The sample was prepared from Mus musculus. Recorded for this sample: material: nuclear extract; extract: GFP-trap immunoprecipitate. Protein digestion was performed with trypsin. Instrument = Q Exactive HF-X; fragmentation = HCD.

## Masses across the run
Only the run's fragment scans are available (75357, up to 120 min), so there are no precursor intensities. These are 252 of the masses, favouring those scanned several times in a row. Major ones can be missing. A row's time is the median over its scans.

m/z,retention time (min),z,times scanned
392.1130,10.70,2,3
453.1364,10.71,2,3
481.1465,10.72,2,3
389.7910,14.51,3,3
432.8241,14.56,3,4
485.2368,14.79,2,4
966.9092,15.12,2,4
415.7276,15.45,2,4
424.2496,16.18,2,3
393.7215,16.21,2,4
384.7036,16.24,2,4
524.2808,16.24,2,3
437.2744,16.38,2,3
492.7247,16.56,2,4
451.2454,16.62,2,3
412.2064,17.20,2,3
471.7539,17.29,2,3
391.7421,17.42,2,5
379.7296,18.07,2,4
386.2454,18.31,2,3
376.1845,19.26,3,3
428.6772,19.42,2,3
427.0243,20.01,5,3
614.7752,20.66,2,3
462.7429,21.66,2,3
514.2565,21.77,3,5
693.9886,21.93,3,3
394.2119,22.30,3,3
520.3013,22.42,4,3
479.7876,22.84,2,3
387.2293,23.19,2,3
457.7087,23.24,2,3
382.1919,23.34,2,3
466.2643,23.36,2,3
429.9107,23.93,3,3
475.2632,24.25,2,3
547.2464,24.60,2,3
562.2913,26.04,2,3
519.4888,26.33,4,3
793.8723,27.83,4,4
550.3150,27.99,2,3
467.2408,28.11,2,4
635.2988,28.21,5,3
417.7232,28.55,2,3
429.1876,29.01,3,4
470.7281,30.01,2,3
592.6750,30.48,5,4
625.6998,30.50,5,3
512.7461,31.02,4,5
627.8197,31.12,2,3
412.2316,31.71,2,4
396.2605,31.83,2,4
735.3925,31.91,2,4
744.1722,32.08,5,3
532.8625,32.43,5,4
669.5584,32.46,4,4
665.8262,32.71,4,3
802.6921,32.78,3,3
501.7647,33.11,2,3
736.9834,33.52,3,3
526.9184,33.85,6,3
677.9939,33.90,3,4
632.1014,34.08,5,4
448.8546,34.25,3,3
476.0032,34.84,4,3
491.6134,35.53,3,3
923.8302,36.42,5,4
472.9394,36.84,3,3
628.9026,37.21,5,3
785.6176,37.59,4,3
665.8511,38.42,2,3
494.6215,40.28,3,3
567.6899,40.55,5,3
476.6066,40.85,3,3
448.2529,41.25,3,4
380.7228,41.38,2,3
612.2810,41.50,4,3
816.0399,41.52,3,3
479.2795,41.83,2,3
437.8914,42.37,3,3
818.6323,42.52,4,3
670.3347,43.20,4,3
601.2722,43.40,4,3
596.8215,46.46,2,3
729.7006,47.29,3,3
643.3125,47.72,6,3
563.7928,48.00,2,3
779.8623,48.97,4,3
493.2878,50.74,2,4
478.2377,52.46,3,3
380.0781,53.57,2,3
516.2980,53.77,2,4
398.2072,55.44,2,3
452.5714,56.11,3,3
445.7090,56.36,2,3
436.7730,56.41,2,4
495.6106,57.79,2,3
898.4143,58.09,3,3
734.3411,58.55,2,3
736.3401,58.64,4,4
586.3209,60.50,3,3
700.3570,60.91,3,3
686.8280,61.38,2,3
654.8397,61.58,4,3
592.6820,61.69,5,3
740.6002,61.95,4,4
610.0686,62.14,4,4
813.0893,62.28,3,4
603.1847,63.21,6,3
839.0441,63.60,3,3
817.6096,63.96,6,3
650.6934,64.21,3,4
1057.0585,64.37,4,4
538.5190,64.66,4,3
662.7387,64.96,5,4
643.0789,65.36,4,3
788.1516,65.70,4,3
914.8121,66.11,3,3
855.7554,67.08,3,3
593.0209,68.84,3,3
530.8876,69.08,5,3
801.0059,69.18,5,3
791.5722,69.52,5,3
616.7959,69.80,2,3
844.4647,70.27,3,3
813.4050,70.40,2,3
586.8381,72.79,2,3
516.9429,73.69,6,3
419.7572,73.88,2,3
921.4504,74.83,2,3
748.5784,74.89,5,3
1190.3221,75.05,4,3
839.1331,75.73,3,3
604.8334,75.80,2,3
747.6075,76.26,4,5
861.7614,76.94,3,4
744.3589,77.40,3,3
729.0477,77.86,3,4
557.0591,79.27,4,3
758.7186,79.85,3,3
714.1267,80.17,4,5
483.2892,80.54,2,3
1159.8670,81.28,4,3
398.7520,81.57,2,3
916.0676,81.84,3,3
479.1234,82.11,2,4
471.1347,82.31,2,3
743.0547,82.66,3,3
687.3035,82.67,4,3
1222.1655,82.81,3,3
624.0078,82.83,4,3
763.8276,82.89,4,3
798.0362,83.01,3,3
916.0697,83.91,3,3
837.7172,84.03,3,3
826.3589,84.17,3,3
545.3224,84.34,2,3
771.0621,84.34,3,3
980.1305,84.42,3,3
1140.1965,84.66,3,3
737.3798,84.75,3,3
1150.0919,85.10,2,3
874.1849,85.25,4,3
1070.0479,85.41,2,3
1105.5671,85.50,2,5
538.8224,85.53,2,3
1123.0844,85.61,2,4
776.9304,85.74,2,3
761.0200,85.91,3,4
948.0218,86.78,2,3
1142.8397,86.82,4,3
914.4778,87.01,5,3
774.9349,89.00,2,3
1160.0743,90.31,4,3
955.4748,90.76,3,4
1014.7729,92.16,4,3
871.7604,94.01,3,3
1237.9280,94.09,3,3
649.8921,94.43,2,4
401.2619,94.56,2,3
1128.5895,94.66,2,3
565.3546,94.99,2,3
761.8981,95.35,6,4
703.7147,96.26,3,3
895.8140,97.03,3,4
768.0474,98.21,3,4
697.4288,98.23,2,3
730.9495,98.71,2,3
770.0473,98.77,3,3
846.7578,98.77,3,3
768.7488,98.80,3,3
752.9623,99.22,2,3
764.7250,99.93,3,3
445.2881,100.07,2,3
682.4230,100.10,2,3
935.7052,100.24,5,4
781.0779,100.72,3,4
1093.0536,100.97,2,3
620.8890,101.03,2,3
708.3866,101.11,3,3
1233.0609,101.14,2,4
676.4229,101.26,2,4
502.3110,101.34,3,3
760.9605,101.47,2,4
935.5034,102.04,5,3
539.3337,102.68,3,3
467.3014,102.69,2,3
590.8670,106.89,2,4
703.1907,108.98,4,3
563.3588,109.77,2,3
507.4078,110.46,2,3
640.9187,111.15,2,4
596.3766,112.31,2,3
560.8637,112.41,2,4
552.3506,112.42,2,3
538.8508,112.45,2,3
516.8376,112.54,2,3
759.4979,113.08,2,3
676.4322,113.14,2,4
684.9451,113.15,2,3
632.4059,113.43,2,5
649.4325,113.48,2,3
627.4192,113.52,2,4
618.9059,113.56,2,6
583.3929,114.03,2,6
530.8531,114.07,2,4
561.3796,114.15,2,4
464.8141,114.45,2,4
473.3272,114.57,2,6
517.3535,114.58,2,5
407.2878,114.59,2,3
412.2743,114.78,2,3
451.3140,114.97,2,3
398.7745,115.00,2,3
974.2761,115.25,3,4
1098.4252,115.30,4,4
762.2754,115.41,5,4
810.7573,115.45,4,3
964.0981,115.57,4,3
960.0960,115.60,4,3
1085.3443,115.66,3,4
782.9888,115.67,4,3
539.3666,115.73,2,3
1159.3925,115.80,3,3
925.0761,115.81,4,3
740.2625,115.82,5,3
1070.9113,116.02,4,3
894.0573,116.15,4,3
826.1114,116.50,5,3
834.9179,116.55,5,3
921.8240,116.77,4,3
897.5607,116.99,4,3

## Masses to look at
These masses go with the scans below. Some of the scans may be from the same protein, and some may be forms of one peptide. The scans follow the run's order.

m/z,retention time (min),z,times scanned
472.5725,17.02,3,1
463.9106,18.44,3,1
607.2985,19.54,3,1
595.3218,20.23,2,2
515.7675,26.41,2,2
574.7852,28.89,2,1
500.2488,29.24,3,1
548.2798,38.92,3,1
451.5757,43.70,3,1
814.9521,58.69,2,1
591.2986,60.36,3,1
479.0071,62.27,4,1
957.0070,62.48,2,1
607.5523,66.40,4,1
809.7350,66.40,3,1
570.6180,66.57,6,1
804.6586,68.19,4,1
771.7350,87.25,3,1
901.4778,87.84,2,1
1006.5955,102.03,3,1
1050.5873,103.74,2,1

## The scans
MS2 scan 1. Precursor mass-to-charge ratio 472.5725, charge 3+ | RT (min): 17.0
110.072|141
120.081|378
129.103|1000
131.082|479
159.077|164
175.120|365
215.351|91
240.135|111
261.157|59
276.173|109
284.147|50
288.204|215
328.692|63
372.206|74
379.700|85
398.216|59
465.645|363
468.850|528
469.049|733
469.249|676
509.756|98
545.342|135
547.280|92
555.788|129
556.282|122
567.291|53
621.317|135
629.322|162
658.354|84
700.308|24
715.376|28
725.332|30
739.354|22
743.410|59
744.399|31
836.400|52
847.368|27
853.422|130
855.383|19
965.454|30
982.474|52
Shortlist:
1. SAFKEPSRDHNK	very high, 99%
Protein: Protein AF-9 (Mllt3, A2AM29)
Ion assignments: y2 (261.157) | y2++ (131.082) | y3 (398.216) | y7 (853.422) | y8 (982.474) | y9++ (555.788) | y10++ (629.322) | b2 (159.077) | b9++ (509.756) | y1-H2O (129.103) | y6-NH3 (739.354) | y7-NH3 (836.400) | y8-NH3 (965.454) | y9-NH3++ (547.280) | immonium H (110.072) | immonium F (120.081)

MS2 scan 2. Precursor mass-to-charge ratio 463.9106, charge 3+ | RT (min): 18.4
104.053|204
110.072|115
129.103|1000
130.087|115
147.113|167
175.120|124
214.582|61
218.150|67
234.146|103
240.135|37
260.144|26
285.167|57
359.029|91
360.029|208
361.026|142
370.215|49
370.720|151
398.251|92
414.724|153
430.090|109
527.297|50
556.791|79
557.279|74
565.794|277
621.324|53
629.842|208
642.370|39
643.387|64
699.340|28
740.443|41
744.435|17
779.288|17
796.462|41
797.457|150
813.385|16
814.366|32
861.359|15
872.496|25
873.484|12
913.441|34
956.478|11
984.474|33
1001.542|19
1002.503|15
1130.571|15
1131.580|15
Shortlist:
1. MKEEQERIQAK	very high, 99%
Protein: Partitioning defective 3 homolog (Pard3, Q99NH2)
Ion assignments: y1 (147.113) | y2 (218.150) | y6 (744.435) | y7 (872.496) | y8 (1001.542) | y9++ (565.794) | y10++ (629.842) | b2 (260.144) | y1-H2O (129.103) | y1-NH3 (130.087) | y9-H2O++ (556.791) | y9-NH3++ (557.279) | y10-NH3++ (621.324) | int(RIQ) (398.251) | int(QERI) (527.297) | immonium M (104.053)

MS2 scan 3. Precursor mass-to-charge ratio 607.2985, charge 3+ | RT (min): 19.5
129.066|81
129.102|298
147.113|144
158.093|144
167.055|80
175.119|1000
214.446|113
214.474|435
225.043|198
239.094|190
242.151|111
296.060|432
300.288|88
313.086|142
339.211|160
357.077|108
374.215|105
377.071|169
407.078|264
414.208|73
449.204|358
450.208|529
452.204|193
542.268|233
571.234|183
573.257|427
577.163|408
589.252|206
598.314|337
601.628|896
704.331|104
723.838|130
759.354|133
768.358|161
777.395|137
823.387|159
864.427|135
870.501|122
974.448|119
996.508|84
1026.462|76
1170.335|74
Shortlist:
1. QRQEERESFQQAQR	very high, 99%
Protein: Partitioning defective 3 homolog (Pard3, Q99NH2)
Ion assignments: y1 (175.119) | y3 (374.215) | y6 (777.395) | y7 (864.427) | y11++ (704.331) | y12++ (768.358) | b4 (542.268) | b6++ (414.208) | b11++ (723.838) | b12++ (759.354) | b13++ (823.387) | y1-NH3 (158.093) | b8-NH3 (1026.462) | precursor-NH3+++ (601.628)

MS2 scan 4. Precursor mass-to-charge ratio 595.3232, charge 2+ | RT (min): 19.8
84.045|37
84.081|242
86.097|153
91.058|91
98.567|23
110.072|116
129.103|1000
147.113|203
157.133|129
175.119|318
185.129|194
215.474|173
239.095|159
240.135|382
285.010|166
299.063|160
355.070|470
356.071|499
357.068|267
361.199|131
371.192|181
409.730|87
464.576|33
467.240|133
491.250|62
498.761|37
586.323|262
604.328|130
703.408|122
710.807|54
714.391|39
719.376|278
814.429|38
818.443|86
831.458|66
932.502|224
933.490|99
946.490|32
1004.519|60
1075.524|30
Shortlist:
1. EKTQVLEQSK	very high, 99%
Protein: CWF19-like protein 2 (Cwf19l2, Q8BG79)
Ion assignments: y1 (147.113) | y4 (491.250) | y5 (604.328) | y6 (703.408) | y7 (831.458) | y8 (932.502) | b5 (586.323) | y1-H2O (129.103) | y7-NH3 (814.429) | b2-H2O (240.135) | int(LEQ) (371.192) | immonium E-H2O (84.045) | immonium K-NH3 (84.081) | immonium L/I (86.097)

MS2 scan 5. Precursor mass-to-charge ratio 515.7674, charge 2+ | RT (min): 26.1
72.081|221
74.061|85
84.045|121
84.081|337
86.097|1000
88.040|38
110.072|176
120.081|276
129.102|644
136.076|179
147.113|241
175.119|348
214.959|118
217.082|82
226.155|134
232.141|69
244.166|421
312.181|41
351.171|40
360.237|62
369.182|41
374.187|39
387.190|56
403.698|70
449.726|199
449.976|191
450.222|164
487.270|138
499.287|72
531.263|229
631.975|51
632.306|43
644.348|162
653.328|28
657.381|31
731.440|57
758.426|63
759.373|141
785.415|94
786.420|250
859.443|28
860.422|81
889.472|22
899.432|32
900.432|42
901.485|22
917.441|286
Shortlist:
1. IGTDINQNR	very high, 99%
Protein: CWF19-like protein 2 (Cwf19l2, Q8BG79)
Ion assignments: y1 (175.119) | y4 (531.263) | y5 (644.348) | y6 (759.373) | y7 (860.422) | y8 (917.441) | b4 (387.190) | y8-H2O (899.432) | y8-H2O++ (450.222) | a3 (244.166) | int(TD) (217.082) | immonium T (74.061) | immonium Q-NH3 (84.045) | immonium L/I (86.097) | immonium D (88.040)

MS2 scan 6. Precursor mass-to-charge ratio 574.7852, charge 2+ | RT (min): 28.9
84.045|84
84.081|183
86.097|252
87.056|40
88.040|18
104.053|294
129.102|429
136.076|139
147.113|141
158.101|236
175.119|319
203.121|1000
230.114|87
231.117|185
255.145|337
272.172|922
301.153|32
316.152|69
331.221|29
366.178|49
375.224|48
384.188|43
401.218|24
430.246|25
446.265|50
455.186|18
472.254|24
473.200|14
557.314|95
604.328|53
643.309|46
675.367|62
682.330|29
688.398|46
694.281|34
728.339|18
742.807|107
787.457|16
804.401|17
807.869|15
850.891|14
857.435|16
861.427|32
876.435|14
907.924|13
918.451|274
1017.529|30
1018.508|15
Shortlist:
1. MVGGEASAAVEK	very high, 99%
Protein: CDKN2AIP N-terminal-like protein (Cdkn2aipnl, Q9D211)
Ion assignments: y1 (147.113) | y3 (375.224) | y4 (446.265) | y6 (604.328) | y7 (675.367) | y8 (804.401) | y9 (861.427) | y10 (918.451) | y11 (1017.529) | b2 (231.117) | y1-H2O (129.102) | a2 (203.121) | int(ASA) (230.114) | int(ASAA) (301.153) | immonium E-H2O (84.045) | immonium K-NH3 (84.081) | immonium M (104.053)

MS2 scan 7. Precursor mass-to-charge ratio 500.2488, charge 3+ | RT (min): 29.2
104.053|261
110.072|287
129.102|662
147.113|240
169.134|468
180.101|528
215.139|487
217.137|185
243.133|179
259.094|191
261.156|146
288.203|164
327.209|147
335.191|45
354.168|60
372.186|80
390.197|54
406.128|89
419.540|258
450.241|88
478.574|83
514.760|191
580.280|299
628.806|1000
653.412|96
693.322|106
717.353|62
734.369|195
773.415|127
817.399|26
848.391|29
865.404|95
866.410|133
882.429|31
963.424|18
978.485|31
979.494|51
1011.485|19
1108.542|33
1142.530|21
Shortlist:
1. LEPMETERSPGPR	very high, 99%
Protein: Zinc finger protein 263 (Znf263, Q8CF60)
Ion assignments: y6++ (335.191) | y8++ (450.241) | y9++ (514.760) | y10++ (580.280) | y11++ (628.806) | y11+++ (419.540) | y12++ (693.322) | b2 (243.133) | y8-NH3 (882.429) | y9-NH3 (1011.485) | y10-NH3 (1142.530) | a2 (215.139) | immonium M (104.053)

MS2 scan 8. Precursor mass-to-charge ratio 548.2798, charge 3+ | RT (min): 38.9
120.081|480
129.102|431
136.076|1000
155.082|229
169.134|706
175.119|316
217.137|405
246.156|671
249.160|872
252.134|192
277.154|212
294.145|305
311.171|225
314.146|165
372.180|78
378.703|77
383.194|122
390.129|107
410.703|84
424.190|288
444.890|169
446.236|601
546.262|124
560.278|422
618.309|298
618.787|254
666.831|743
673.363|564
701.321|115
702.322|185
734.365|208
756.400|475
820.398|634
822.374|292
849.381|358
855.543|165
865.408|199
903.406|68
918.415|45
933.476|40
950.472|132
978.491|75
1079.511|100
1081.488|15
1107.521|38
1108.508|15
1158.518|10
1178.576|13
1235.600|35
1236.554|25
Shortlist:
1. NPVPGVEKFENQER	very high, 99%
Protein: Zinc finger protein 263 (Znf263, Q8CF60)
Ion assignments: y1 (175.119) | y4 (546.262) | y6 (822.374) | y7 (950.472) | y8 (1079.511) | y9 (1178.576) | y10 (1235.600) | y10++ (618.309) | y11++ (666.831) | y11+++ (444.890) | b3 (311.171) | b3-NH3 (294.145) | int(PGVE) (383.194) | immonium F (120.081)

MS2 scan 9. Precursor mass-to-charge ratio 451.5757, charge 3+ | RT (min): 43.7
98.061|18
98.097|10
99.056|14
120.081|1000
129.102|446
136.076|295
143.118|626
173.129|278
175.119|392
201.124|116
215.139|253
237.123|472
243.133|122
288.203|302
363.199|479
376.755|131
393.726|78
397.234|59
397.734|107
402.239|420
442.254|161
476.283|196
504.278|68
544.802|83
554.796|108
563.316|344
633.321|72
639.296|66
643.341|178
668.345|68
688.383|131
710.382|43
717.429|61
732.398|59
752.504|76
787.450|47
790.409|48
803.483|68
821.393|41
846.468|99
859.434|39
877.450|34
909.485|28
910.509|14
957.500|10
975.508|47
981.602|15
Shortlist:
1. KGTEGLGFSITSR	very high, 99%
Protein: Partitioning defective 3 homolog (Pard3, Q99NH2)
Ion assignments: y1 (175.119) | y3 (363.199) | y4 (476.283) | y5 (563.316) | y6 (710.382) | b5++ (237.123) | b7 (643.341) | b8 (790.409) | b9 (877.450) | b9-H2O (859.434) | int(SI-CO) (173.129) | int(SI) (201.124) | int(IT) (215.139) | immonium F (120.081)

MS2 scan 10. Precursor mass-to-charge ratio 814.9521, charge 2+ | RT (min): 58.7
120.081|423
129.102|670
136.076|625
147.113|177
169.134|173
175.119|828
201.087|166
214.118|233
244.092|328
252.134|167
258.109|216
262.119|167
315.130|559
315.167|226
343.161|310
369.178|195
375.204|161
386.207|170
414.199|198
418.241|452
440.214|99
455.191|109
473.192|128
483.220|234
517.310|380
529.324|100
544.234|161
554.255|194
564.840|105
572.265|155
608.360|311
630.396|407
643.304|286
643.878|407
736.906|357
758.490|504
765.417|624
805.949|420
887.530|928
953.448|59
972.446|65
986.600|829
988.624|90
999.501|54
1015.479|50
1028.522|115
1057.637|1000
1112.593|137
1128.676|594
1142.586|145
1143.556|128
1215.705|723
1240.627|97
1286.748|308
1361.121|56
Shortlist:
1. VGGEASAAVEKLVSGVR	very high, 99%
Protein: CDKN2AIP N-terminal-like protein (Cdkn2aipnl, Q9D211)
Ion assignments: y1 (175.119) | y4 (418.241) | y5 (517.310) | y6 (630.396) | y7 (758.490) | y8 (887.530) | y9 (986.600) | y10 (1057.637) | y10++ (529.324) | y11 (1128.676) | y11++ (564.840) | y12 (1215.705) | y12++ (608.360) | y13 (1286.748) | y13++ (643.878) | y15++ (736.906) | y16++ (765.417) | b3 (214.118) | b4 (343.161) | b5 (414.199) | b7 (572.265) | b8 (643.304) | b12 (1112.593) | b6-H2O (483.220) | b7-H2O (554.255) | a2 (129.102) | a4 (315.167) | precursor-H2O++ (805.949) | int(EA) (201.087) | int(GGE) (244.092) | int(GEA) (258.109) | int(GGEA) (315.130)

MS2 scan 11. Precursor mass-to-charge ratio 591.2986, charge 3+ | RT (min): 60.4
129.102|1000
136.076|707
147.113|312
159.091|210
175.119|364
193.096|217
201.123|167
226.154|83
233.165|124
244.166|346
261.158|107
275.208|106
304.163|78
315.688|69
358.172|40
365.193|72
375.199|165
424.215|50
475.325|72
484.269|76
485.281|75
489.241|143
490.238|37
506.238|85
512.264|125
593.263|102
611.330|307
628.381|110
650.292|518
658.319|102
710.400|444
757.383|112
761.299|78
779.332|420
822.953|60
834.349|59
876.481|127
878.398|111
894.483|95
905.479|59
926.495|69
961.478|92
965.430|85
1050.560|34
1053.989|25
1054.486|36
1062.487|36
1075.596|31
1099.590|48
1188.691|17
Shortlist:
1. GGLHFVVPSVEGSMAER	very high, 99%
Protein: Transcription initiation factor TFIID subunit 2 (Taf2, Q8C176)
Ion assignments: y1 (175.119) | y2 (304.163) | y3 (375.199) | y4 (506.238) | y5 (593.263) | y6 (650.292) | y7 (779.332) | y8 (878.398) | y9 (965.430) | y10 (1062.487) | b4 (365.193) | b5 (512.264) | b6 (611.330) | b7 (710.400) | b9 (894.483) | y3-NH3 (358.172) | b9-H2O (876.481) | a5 (484.269)

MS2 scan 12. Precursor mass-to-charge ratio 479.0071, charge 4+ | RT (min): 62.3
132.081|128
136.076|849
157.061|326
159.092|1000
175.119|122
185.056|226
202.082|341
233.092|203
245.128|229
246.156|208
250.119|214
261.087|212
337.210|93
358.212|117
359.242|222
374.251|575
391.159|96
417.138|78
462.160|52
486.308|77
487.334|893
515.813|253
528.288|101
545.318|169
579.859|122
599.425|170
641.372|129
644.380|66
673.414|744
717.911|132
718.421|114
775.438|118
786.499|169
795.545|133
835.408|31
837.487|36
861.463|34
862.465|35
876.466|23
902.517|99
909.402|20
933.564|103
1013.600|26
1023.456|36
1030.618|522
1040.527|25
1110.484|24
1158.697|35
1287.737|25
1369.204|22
Shortlist:
1. SNYNFEKPFLWLARK	very high, 99%
Protein: GTP-binding nuclear protein Ran (Ran, P62827)
Ion assignments: y3 (374.251) | y4 (487.334) | y5 (673.414) | y5++ (337.210) | y6 (786.499) | y7 (933.564) | y8 (1030.618) | y8++ (515.813) | y9++ (579.859) | y10++ (644.380) | y11++ (717.911) | b2 (202.082) | y8-NH3 (1013.600) | b2-NH3 (185.056) | b4-NH3 (462.160) | b9-NH3 (1110.484) | int(PF) (245.128) | int(PFL) (358.212) | int(NFE) (391.159) | int(KPFL) (486.308) | immonium Y (136.076) | immonium W (159.092)

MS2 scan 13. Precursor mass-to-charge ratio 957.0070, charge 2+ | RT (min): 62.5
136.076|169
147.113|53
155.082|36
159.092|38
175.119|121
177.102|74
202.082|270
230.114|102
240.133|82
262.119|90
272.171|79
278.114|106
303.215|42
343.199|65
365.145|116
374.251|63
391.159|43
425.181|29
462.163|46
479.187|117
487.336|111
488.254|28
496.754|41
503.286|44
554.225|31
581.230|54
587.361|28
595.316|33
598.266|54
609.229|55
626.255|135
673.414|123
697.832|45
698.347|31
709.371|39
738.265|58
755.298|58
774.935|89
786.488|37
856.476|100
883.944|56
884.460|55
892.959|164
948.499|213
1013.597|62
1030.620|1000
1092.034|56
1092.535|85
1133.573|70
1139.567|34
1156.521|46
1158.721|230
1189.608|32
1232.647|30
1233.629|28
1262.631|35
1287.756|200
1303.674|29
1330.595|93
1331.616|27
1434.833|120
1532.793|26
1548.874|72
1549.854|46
The same neutral mass as scan 12, at another charge and at about the same time. Shared peaks include scan 12's b2, y3, y4, y5, y6 and y8.
Shortlist:
1. SNYNFEKPFLWLARK	very high, 99%
Protein: GTP-binding nuclear protein Ran (Ran, P62827)
Ion assignments: y1 (147.113) | y2 (303.215) | y3 (374.251) | y4 (487.336) | y5 (673.414) | y6 (786.488) | y8 (1030.620) | y9 (1158.721) | y10 (1287.756) | y11 (1434.833) | y12 (1548.874) | y12++ (774.935) | y13++ (856.476) | b2 (202.082) | b3 (365.145) | b4 (479.187) | b5 (626.255) | b6 (755.298) | b14++ (883.944) | y8-NH3 (1013.597) | b4-NH3 (462.163) | b5-NH3 (609.229) | b6-NH3 (738.265) | a5 (598.266) | precursor-NH3++ (948.499) | int(NF) (262.119) | int(NY) (278.114) | int(NFE) (391.159) | int(YNF) (425.181) | int(YNFE) (554.225) | immonium Y (136.076) | immonium W (159.092)

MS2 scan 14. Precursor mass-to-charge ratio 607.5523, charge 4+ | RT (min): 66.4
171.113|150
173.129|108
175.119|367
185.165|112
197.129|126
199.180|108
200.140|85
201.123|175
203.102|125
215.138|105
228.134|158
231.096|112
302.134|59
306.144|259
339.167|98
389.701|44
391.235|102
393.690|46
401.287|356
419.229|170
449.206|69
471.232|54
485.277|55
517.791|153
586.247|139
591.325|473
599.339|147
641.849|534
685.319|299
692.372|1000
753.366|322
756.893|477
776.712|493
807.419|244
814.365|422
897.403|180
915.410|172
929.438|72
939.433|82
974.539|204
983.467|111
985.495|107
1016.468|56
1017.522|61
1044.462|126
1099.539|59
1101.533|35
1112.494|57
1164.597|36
Shortlist:
1. VAGRADDETETTFSRFQDLLR	very high, 99%
Protein: Probable helicase with zinc finger domain (Helz, Q6DFV5)
Ion assignments: y1 (175.119) | y3 (401.287) | y8++ (517.791) | y9++ (591.325) | y10++ (641.849) | y11++ (692.372) | y12++ (756.893) | y13++ (807.419) | y20+++ (776.712) | b2 (171.113) | b3 (228.134) | b7 (685.319) | b8 (814.365) | b9 (915.410) | b10 (1044.462) | b9-H2O (897.403) | b9-H2O++ (449.206) | a3 (200.140) | a10 (1016.468) | int(TT) (203.102) | int(ET) (231.096)

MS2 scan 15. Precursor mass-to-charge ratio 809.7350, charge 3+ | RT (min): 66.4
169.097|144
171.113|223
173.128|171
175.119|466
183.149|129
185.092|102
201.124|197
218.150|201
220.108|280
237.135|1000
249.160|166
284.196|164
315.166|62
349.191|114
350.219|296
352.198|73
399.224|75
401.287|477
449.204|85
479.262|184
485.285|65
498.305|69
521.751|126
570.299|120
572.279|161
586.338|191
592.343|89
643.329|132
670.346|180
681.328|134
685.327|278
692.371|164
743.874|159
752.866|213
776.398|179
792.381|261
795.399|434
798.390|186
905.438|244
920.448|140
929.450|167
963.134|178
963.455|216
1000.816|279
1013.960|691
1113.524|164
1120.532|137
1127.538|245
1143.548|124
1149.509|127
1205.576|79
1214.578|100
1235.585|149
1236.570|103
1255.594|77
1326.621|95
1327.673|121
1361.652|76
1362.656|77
Same neutral mass as scan 14, in a different charge state and at about the same time. Recurring here: that scan's b2, b7, y1, y3 and y11++.
Shortlist:
1. VAGRADDETETTFSRFQDLLR	high, 90%
Protein: Probable helicase with zinc finger domain (Helz, Q6DFV5)
Ion assignments: y1 (175.119) | y3 (401.287) | y11++ (692.371) | y15++ (929.450) | b2 (171.113) | b6 (570.299) | b7 (685.327) | b18++ (1013.960) | y4-H2O (498.305) | y15-H2O++ (920.448) | y19-NH3++ (1120.532) | b9-H2O++ (449.204)

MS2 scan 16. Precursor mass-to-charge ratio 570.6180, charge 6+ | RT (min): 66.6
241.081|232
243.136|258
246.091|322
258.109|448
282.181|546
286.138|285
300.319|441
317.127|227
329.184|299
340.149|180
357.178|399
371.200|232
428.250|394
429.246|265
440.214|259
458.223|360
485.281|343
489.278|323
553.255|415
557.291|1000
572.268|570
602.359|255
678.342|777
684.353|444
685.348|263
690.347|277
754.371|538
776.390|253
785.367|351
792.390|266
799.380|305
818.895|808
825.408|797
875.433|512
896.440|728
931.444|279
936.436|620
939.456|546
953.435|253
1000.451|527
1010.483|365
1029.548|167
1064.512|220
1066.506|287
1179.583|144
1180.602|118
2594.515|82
Shortlist:
1. VTVQELDGSFNHTLQIEENSLKHDIPCHSK	high, 90%
Protein: Transcription initiation factor TFIID subunit 2 (Taf2, Q8C176)
Ion assignments: y3 (371.200) | y5++ (286.138) | y6 (684.353) | y7 (799.380) | y8 (936.436) | y9 (1064.512) | y13++ (754.371) | y14++ (818.895) | y15++ (875.433) | y16++ (939.456) | b4 (428.250) | b5 (557.291) | y5-H2O (553.255) | b3-H2O (282.181) | b8-NH3 (825.408) | int(EL) (243.136) | int(QE) (258.109) | int(TVQ) (329.184) | int(VQE) (357.178) | int(TVQE) (458.223)

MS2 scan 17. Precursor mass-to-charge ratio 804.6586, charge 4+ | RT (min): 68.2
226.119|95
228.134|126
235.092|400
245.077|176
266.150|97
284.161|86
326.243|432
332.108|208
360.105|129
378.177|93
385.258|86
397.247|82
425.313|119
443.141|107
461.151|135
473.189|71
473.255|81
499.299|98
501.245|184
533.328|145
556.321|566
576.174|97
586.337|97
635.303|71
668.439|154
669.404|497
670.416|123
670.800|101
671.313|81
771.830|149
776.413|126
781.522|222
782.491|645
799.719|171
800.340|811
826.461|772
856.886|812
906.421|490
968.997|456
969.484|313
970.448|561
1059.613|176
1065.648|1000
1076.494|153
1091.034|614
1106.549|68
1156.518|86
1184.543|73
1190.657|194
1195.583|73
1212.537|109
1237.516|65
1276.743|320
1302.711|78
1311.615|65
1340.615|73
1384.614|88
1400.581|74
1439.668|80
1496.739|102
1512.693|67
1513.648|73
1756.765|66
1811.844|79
Shortlist:
1. SLYHPQSDHFQSDGIVQPNPSVLIGNPIR	very high, 99%
Protein: Probable helicase with zinc finger domain (Helz, Q6DFV5)
Ion assignments: y3 (385.258) | y4 (499.299) | y5 (556.321) | y6 (669.404) | y7 (782.491) | y10 (1065.648) | y10++ (533.328) | y12 (1276.743) | b4 (501.245) | b10 (1212.537) | b11 (1340.615) | b11++ (670.800) | b13++ (771.830) | b14++ (800.340) | b15++ (856.886) | b16 (1811.844) | b16++ (906.421) | b17++ (970.448) | a10 (1184.543) | int(PQ) (226.119) | int(VQ) (228.134) | int(PSV-H2O) (266.150) | int(PSV) (284.161) | int(VLI) (326.243) | int(PSVL) (397.247)

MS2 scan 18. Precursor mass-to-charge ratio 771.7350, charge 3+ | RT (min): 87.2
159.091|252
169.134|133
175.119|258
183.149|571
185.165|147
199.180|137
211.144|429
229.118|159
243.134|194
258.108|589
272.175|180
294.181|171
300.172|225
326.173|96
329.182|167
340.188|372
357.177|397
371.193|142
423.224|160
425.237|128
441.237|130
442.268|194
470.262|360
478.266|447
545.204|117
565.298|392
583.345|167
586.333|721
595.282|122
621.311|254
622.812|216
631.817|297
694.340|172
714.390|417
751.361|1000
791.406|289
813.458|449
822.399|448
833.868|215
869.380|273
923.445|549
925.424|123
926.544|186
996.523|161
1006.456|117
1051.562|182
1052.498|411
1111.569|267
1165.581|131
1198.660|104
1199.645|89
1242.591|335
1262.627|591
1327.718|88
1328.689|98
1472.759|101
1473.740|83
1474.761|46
Shortlist:
1. GAEVLLEEPLPLETAGESPSFK	very high, 99%
Protein: Zinc finger protein 263 (Znf263, Q8CF60)
Ion assignments: y2 (294.181) | y4 (478.266) | y5 (565.298) | y6 (694.340) | y7 (751.361) | y8 (822.399) | y9 (923.445) | y10 (1052.498) | y11 (1165.581) | y12 (1262.627) | y12++ (631.817) | y14 (1472.759) | b3 (258.108) | b4 (357.177) | b5 (470.262) | b6 (583.345) | b10 (1051.562) | y12-H2O++ (622.812) | a4 (329.182) | a5 (442.268) | int(PL-CO) (183.149) | int(PL) (211.144) | int(EV) (229.118) | int(LE) (243.134) | int(EPL) (340.188) | int(PLET) (441.237)

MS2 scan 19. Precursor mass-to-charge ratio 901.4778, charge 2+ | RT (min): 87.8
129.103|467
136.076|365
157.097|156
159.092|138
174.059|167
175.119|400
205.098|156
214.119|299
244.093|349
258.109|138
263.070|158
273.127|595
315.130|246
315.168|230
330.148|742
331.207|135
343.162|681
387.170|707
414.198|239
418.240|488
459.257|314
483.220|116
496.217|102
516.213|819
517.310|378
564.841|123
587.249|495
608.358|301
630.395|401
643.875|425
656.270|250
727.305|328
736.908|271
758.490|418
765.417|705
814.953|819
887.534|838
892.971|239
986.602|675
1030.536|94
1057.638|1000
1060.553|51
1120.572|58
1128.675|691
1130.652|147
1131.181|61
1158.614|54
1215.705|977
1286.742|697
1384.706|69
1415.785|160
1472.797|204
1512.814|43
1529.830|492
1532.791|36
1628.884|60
Relative to scan 10, the neutral mass is about 173.05 Da heavier. The peaks in common include scan 10's y11, y11++, y12, y12++, y13, y13++, y15++ and y16++. Moved by the same mass: scan 10's b3 to 387.170 (b4 here), b4 to 516.213 (b5 here), b5 to 587.249 (b6 here).
Shortlist:
1. (+42.01)-MVGGEASAAVEKLVSGVR	very high, 99%
Protein: CDKN2AIP N-terminal-like protein (Cdkn2aipnl, Q9D211)
Ion assignments: y1 (175.119) | y3 (331.207) | y4 (418.240) | y5 (517.310) | y6 (630.395) | y7 (758.490) | y8 (887.534) | y9 (986.602) | y10 (1057.638) | y11 (1128.675) | y11++ (564.841) | y12 (1215.705) | y12++ (608.358) | y13 (1286.742) | y13++ (643.875) | y14 (1415.785) | y15 (1472.797) | y15++ (736.908) | y16 (1529.830) | y16++ (765.417) | y17 (1628.884) | y17++ (814.953) | b1 (174.059) | b2 (273.127) | b3 (330.148) | b4 (387.170) | b5 (516.213) | b6 (587.249) | b14 (1384.706) | y16-NH3 (1512.814) | b7-H2O (656.270) | b8-H2O (727.305) | precursor-NH3++ (892.971) | int(VG-CO) (129.103) | int(VG) (157.097) | int(VGG) (214.119) | int(GGE) (244.093) | int(GEA) (258.109) | int(GGEA) (315.130) | int(VGGE) (343.162)

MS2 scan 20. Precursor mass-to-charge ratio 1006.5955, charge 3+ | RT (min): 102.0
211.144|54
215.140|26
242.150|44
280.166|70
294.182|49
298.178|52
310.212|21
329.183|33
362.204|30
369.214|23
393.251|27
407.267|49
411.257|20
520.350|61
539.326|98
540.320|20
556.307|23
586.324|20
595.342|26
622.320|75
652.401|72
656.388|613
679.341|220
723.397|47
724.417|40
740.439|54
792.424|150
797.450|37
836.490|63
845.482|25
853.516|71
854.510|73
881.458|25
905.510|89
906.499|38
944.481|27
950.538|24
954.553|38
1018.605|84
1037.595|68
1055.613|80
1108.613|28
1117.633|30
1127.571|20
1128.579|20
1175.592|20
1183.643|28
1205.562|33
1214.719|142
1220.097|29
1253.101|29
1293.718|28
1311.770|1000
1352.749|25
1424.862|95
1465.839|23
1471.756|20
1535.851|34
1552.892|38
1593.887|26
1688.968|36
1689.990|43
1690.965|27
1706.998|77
Shortlist:
1. QKEAVLAITTPLSIQLPPVLIIGPYGTGK	very high, 99%
Protein: Probable helicase with zinc finger domain (Helz, Q6DFV5)
Ion assignments: y4 (362.204) | y6 (622.320) | y7 (679.341) | y8 (792.424) | y9 (905.510) | y10 (1018.605) | y12 (1214.719) | y13 (1311.770) | y13++ (656.388) | y14 (1424.862) | y15 (1552.892) | b5 (556.307) | b7 (740.439) | b8 (853.516) | b9 (954.553) | b10 (1055.613) | b14 (1465.839) | b16 (1706.998) | b7-NH3 (723.397) | b8-NH3 (836.490) | b10-H2O (1037.595) | b14-H2O++ (724.417) | b16-H2O (1688.968) | b16-NH3 (1689.990) | b16-NH3++ (845.482) | int(PL) (211.144) | int(IT) (215.140) | int(IQ) (242.150) | int(PLS-H2O) (280.166) | int(PPV) (294.182) | int(PLS) (298.178) | int(PVL) (310.212) | int(KEA) (329.183) | int(LPPV) (407.267) | int(PLSI) (411.257) | int(PPVLI) (520.350) | int(PLSIQL) (652.401)

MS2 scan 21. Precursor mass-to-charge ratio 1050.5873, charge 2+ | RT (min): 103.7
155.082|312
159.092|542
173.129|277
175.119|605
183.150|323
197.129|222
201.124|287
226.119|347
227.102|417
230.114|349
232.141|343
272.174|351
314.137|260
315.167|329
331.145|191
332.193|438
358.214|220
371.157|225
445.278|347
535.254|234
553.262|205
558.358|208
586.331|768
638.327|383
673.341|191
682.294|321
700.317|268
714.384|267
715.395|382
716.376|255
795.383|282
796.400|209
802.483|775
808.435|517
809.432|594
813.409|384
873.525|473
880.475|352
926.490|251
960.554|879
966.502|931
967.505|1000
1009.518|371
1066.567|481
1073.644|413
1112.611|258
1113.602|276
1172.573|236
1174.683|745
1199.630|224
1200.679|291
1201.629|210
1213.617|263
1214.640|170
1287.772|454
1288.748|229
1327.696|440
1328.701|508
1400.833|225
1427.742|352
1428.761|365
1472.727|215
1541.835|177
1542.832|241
Shortlist:
1. SGPESLELLTLSAPFLIQGK	very high, 99%
Protein: Protection of telomeres protein 1 (Pot1, Q91WC1)
Ion assignments: y3 (332.193) | y4 (445.278) | y5 (558.358) | y7 (802.483) | y8 (873.525) | y9 (960.554) | y10 (1073.644) | y11 (1174.683) | y12 (1287.772) | y13 (1400.833) | b4 (371.157) | b7 (700.317) | b8 (813.409) | b9 (926.490) | b15 (1542.832) | y3-NH3 (315.167) | b6-H2O (553.262) | b7-H2O (682.294) | b8-H2O (795.383) | b10-H2O (1009.518) | int(PES) (314.137) | int(PFL) (358.214)

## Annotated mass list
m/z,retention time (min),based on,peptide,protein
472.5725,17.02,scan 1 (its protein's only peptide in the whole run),SAFKEPSRDHNK,Mllt3 (rests on one peptide)
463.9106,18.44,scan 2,MKEEQERIQAK,Pard3
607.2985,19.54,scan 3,QRQEERESFQQAQR,Pard3
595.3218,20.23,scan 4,EKTQVLEQSK,Cwf19l2
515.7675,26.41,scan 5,IGTDINQNR,Cwf19l2
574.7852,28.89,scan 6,MVGGEASAAVEK,Cdkn2aipnl
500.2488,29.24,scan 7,LEPMETERSPGPR,Znf263
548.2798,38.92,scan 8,NPVPGVEKFENQER,Znf263
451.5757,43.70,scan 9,KGTEGLGFSITSR,Pard3
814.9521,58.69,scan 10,VGGEASAAVEKLVSGVR,Cdkn2aipnl
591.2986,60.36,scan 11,GGLHFVVPSVEGSMAER,Taf2
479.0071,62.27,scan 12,SNYNFEKPFLWLARK,Ran
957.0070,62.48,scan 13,SNYNFEKPFLWLARK,Ran
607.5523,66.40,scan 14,VAGRADDETETTFSRFQDLLR,Helz
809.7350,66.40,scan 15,VAGRADDETETTFSRFQDLLR,Helz
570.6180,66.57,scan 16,VTVQELDGSFNHTLQIEENSLKHDIPCHSK,Taf2
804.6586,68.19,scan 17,SLYHPQSDHFQSDGIVQPNPSVLIGNPIR,Helz
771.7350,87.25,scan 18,GAEVLLEEPLPLETAGESPSFK,Znf263
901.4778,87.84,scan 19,(+42.01)-MVGGEASAAVEKLVSGVR,Cdkn2aipnl
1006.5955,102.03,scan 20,QKEAVLAITTPLSIQLPPVLIIGPYGTGK,Helz
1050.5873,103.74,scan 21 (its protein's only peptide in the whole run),SGPESLELLTLSAPFLIQGK,Pot1 (rests on one peptide)

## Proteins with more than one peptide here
- Scans 2, 3 and 9: 3 peptides of Partitioning defective 3 homolog (Pard3, Q99NH2). These scans cover residues 466-478, 1052-1062 and 1200-1213 of its 1333 residues.
- Scans 4 and 5: 2 peptides of CWF19-like protein 2 (Cwf19l2, Q8BG79). These scans cover residues 180-189 and 601-609 of its 887 residues.
- Scans 6, 10 and 19: 3 peptides of CDKN2AIP N-terminal-like protein (Cdkn2aipnl, Q9D211). These scans cover residues 1-18 of its 116 residues.
- Scans 7, 8 and 18: 3 peptides of Zinc finger protein 263 (Znf263, Q8CF60). These scans cover residues 138-172 and 293-306 of its 680 residues.
- Scans 11 and 16: 2 peptides of Transcription initiation factor TFIID subunit 2 (Taf2, Q8C176). These scans cover residues 147-163 and 556-585 of its 1104 residues.
- Scans 14, 15, 17 and 20: 3 peptides of Probable helicase with zinc finger domain (Helz, Q6DFV5). These scans cover residues 646-674, 1132-1160 and 1583-1603 of its 1964 residues.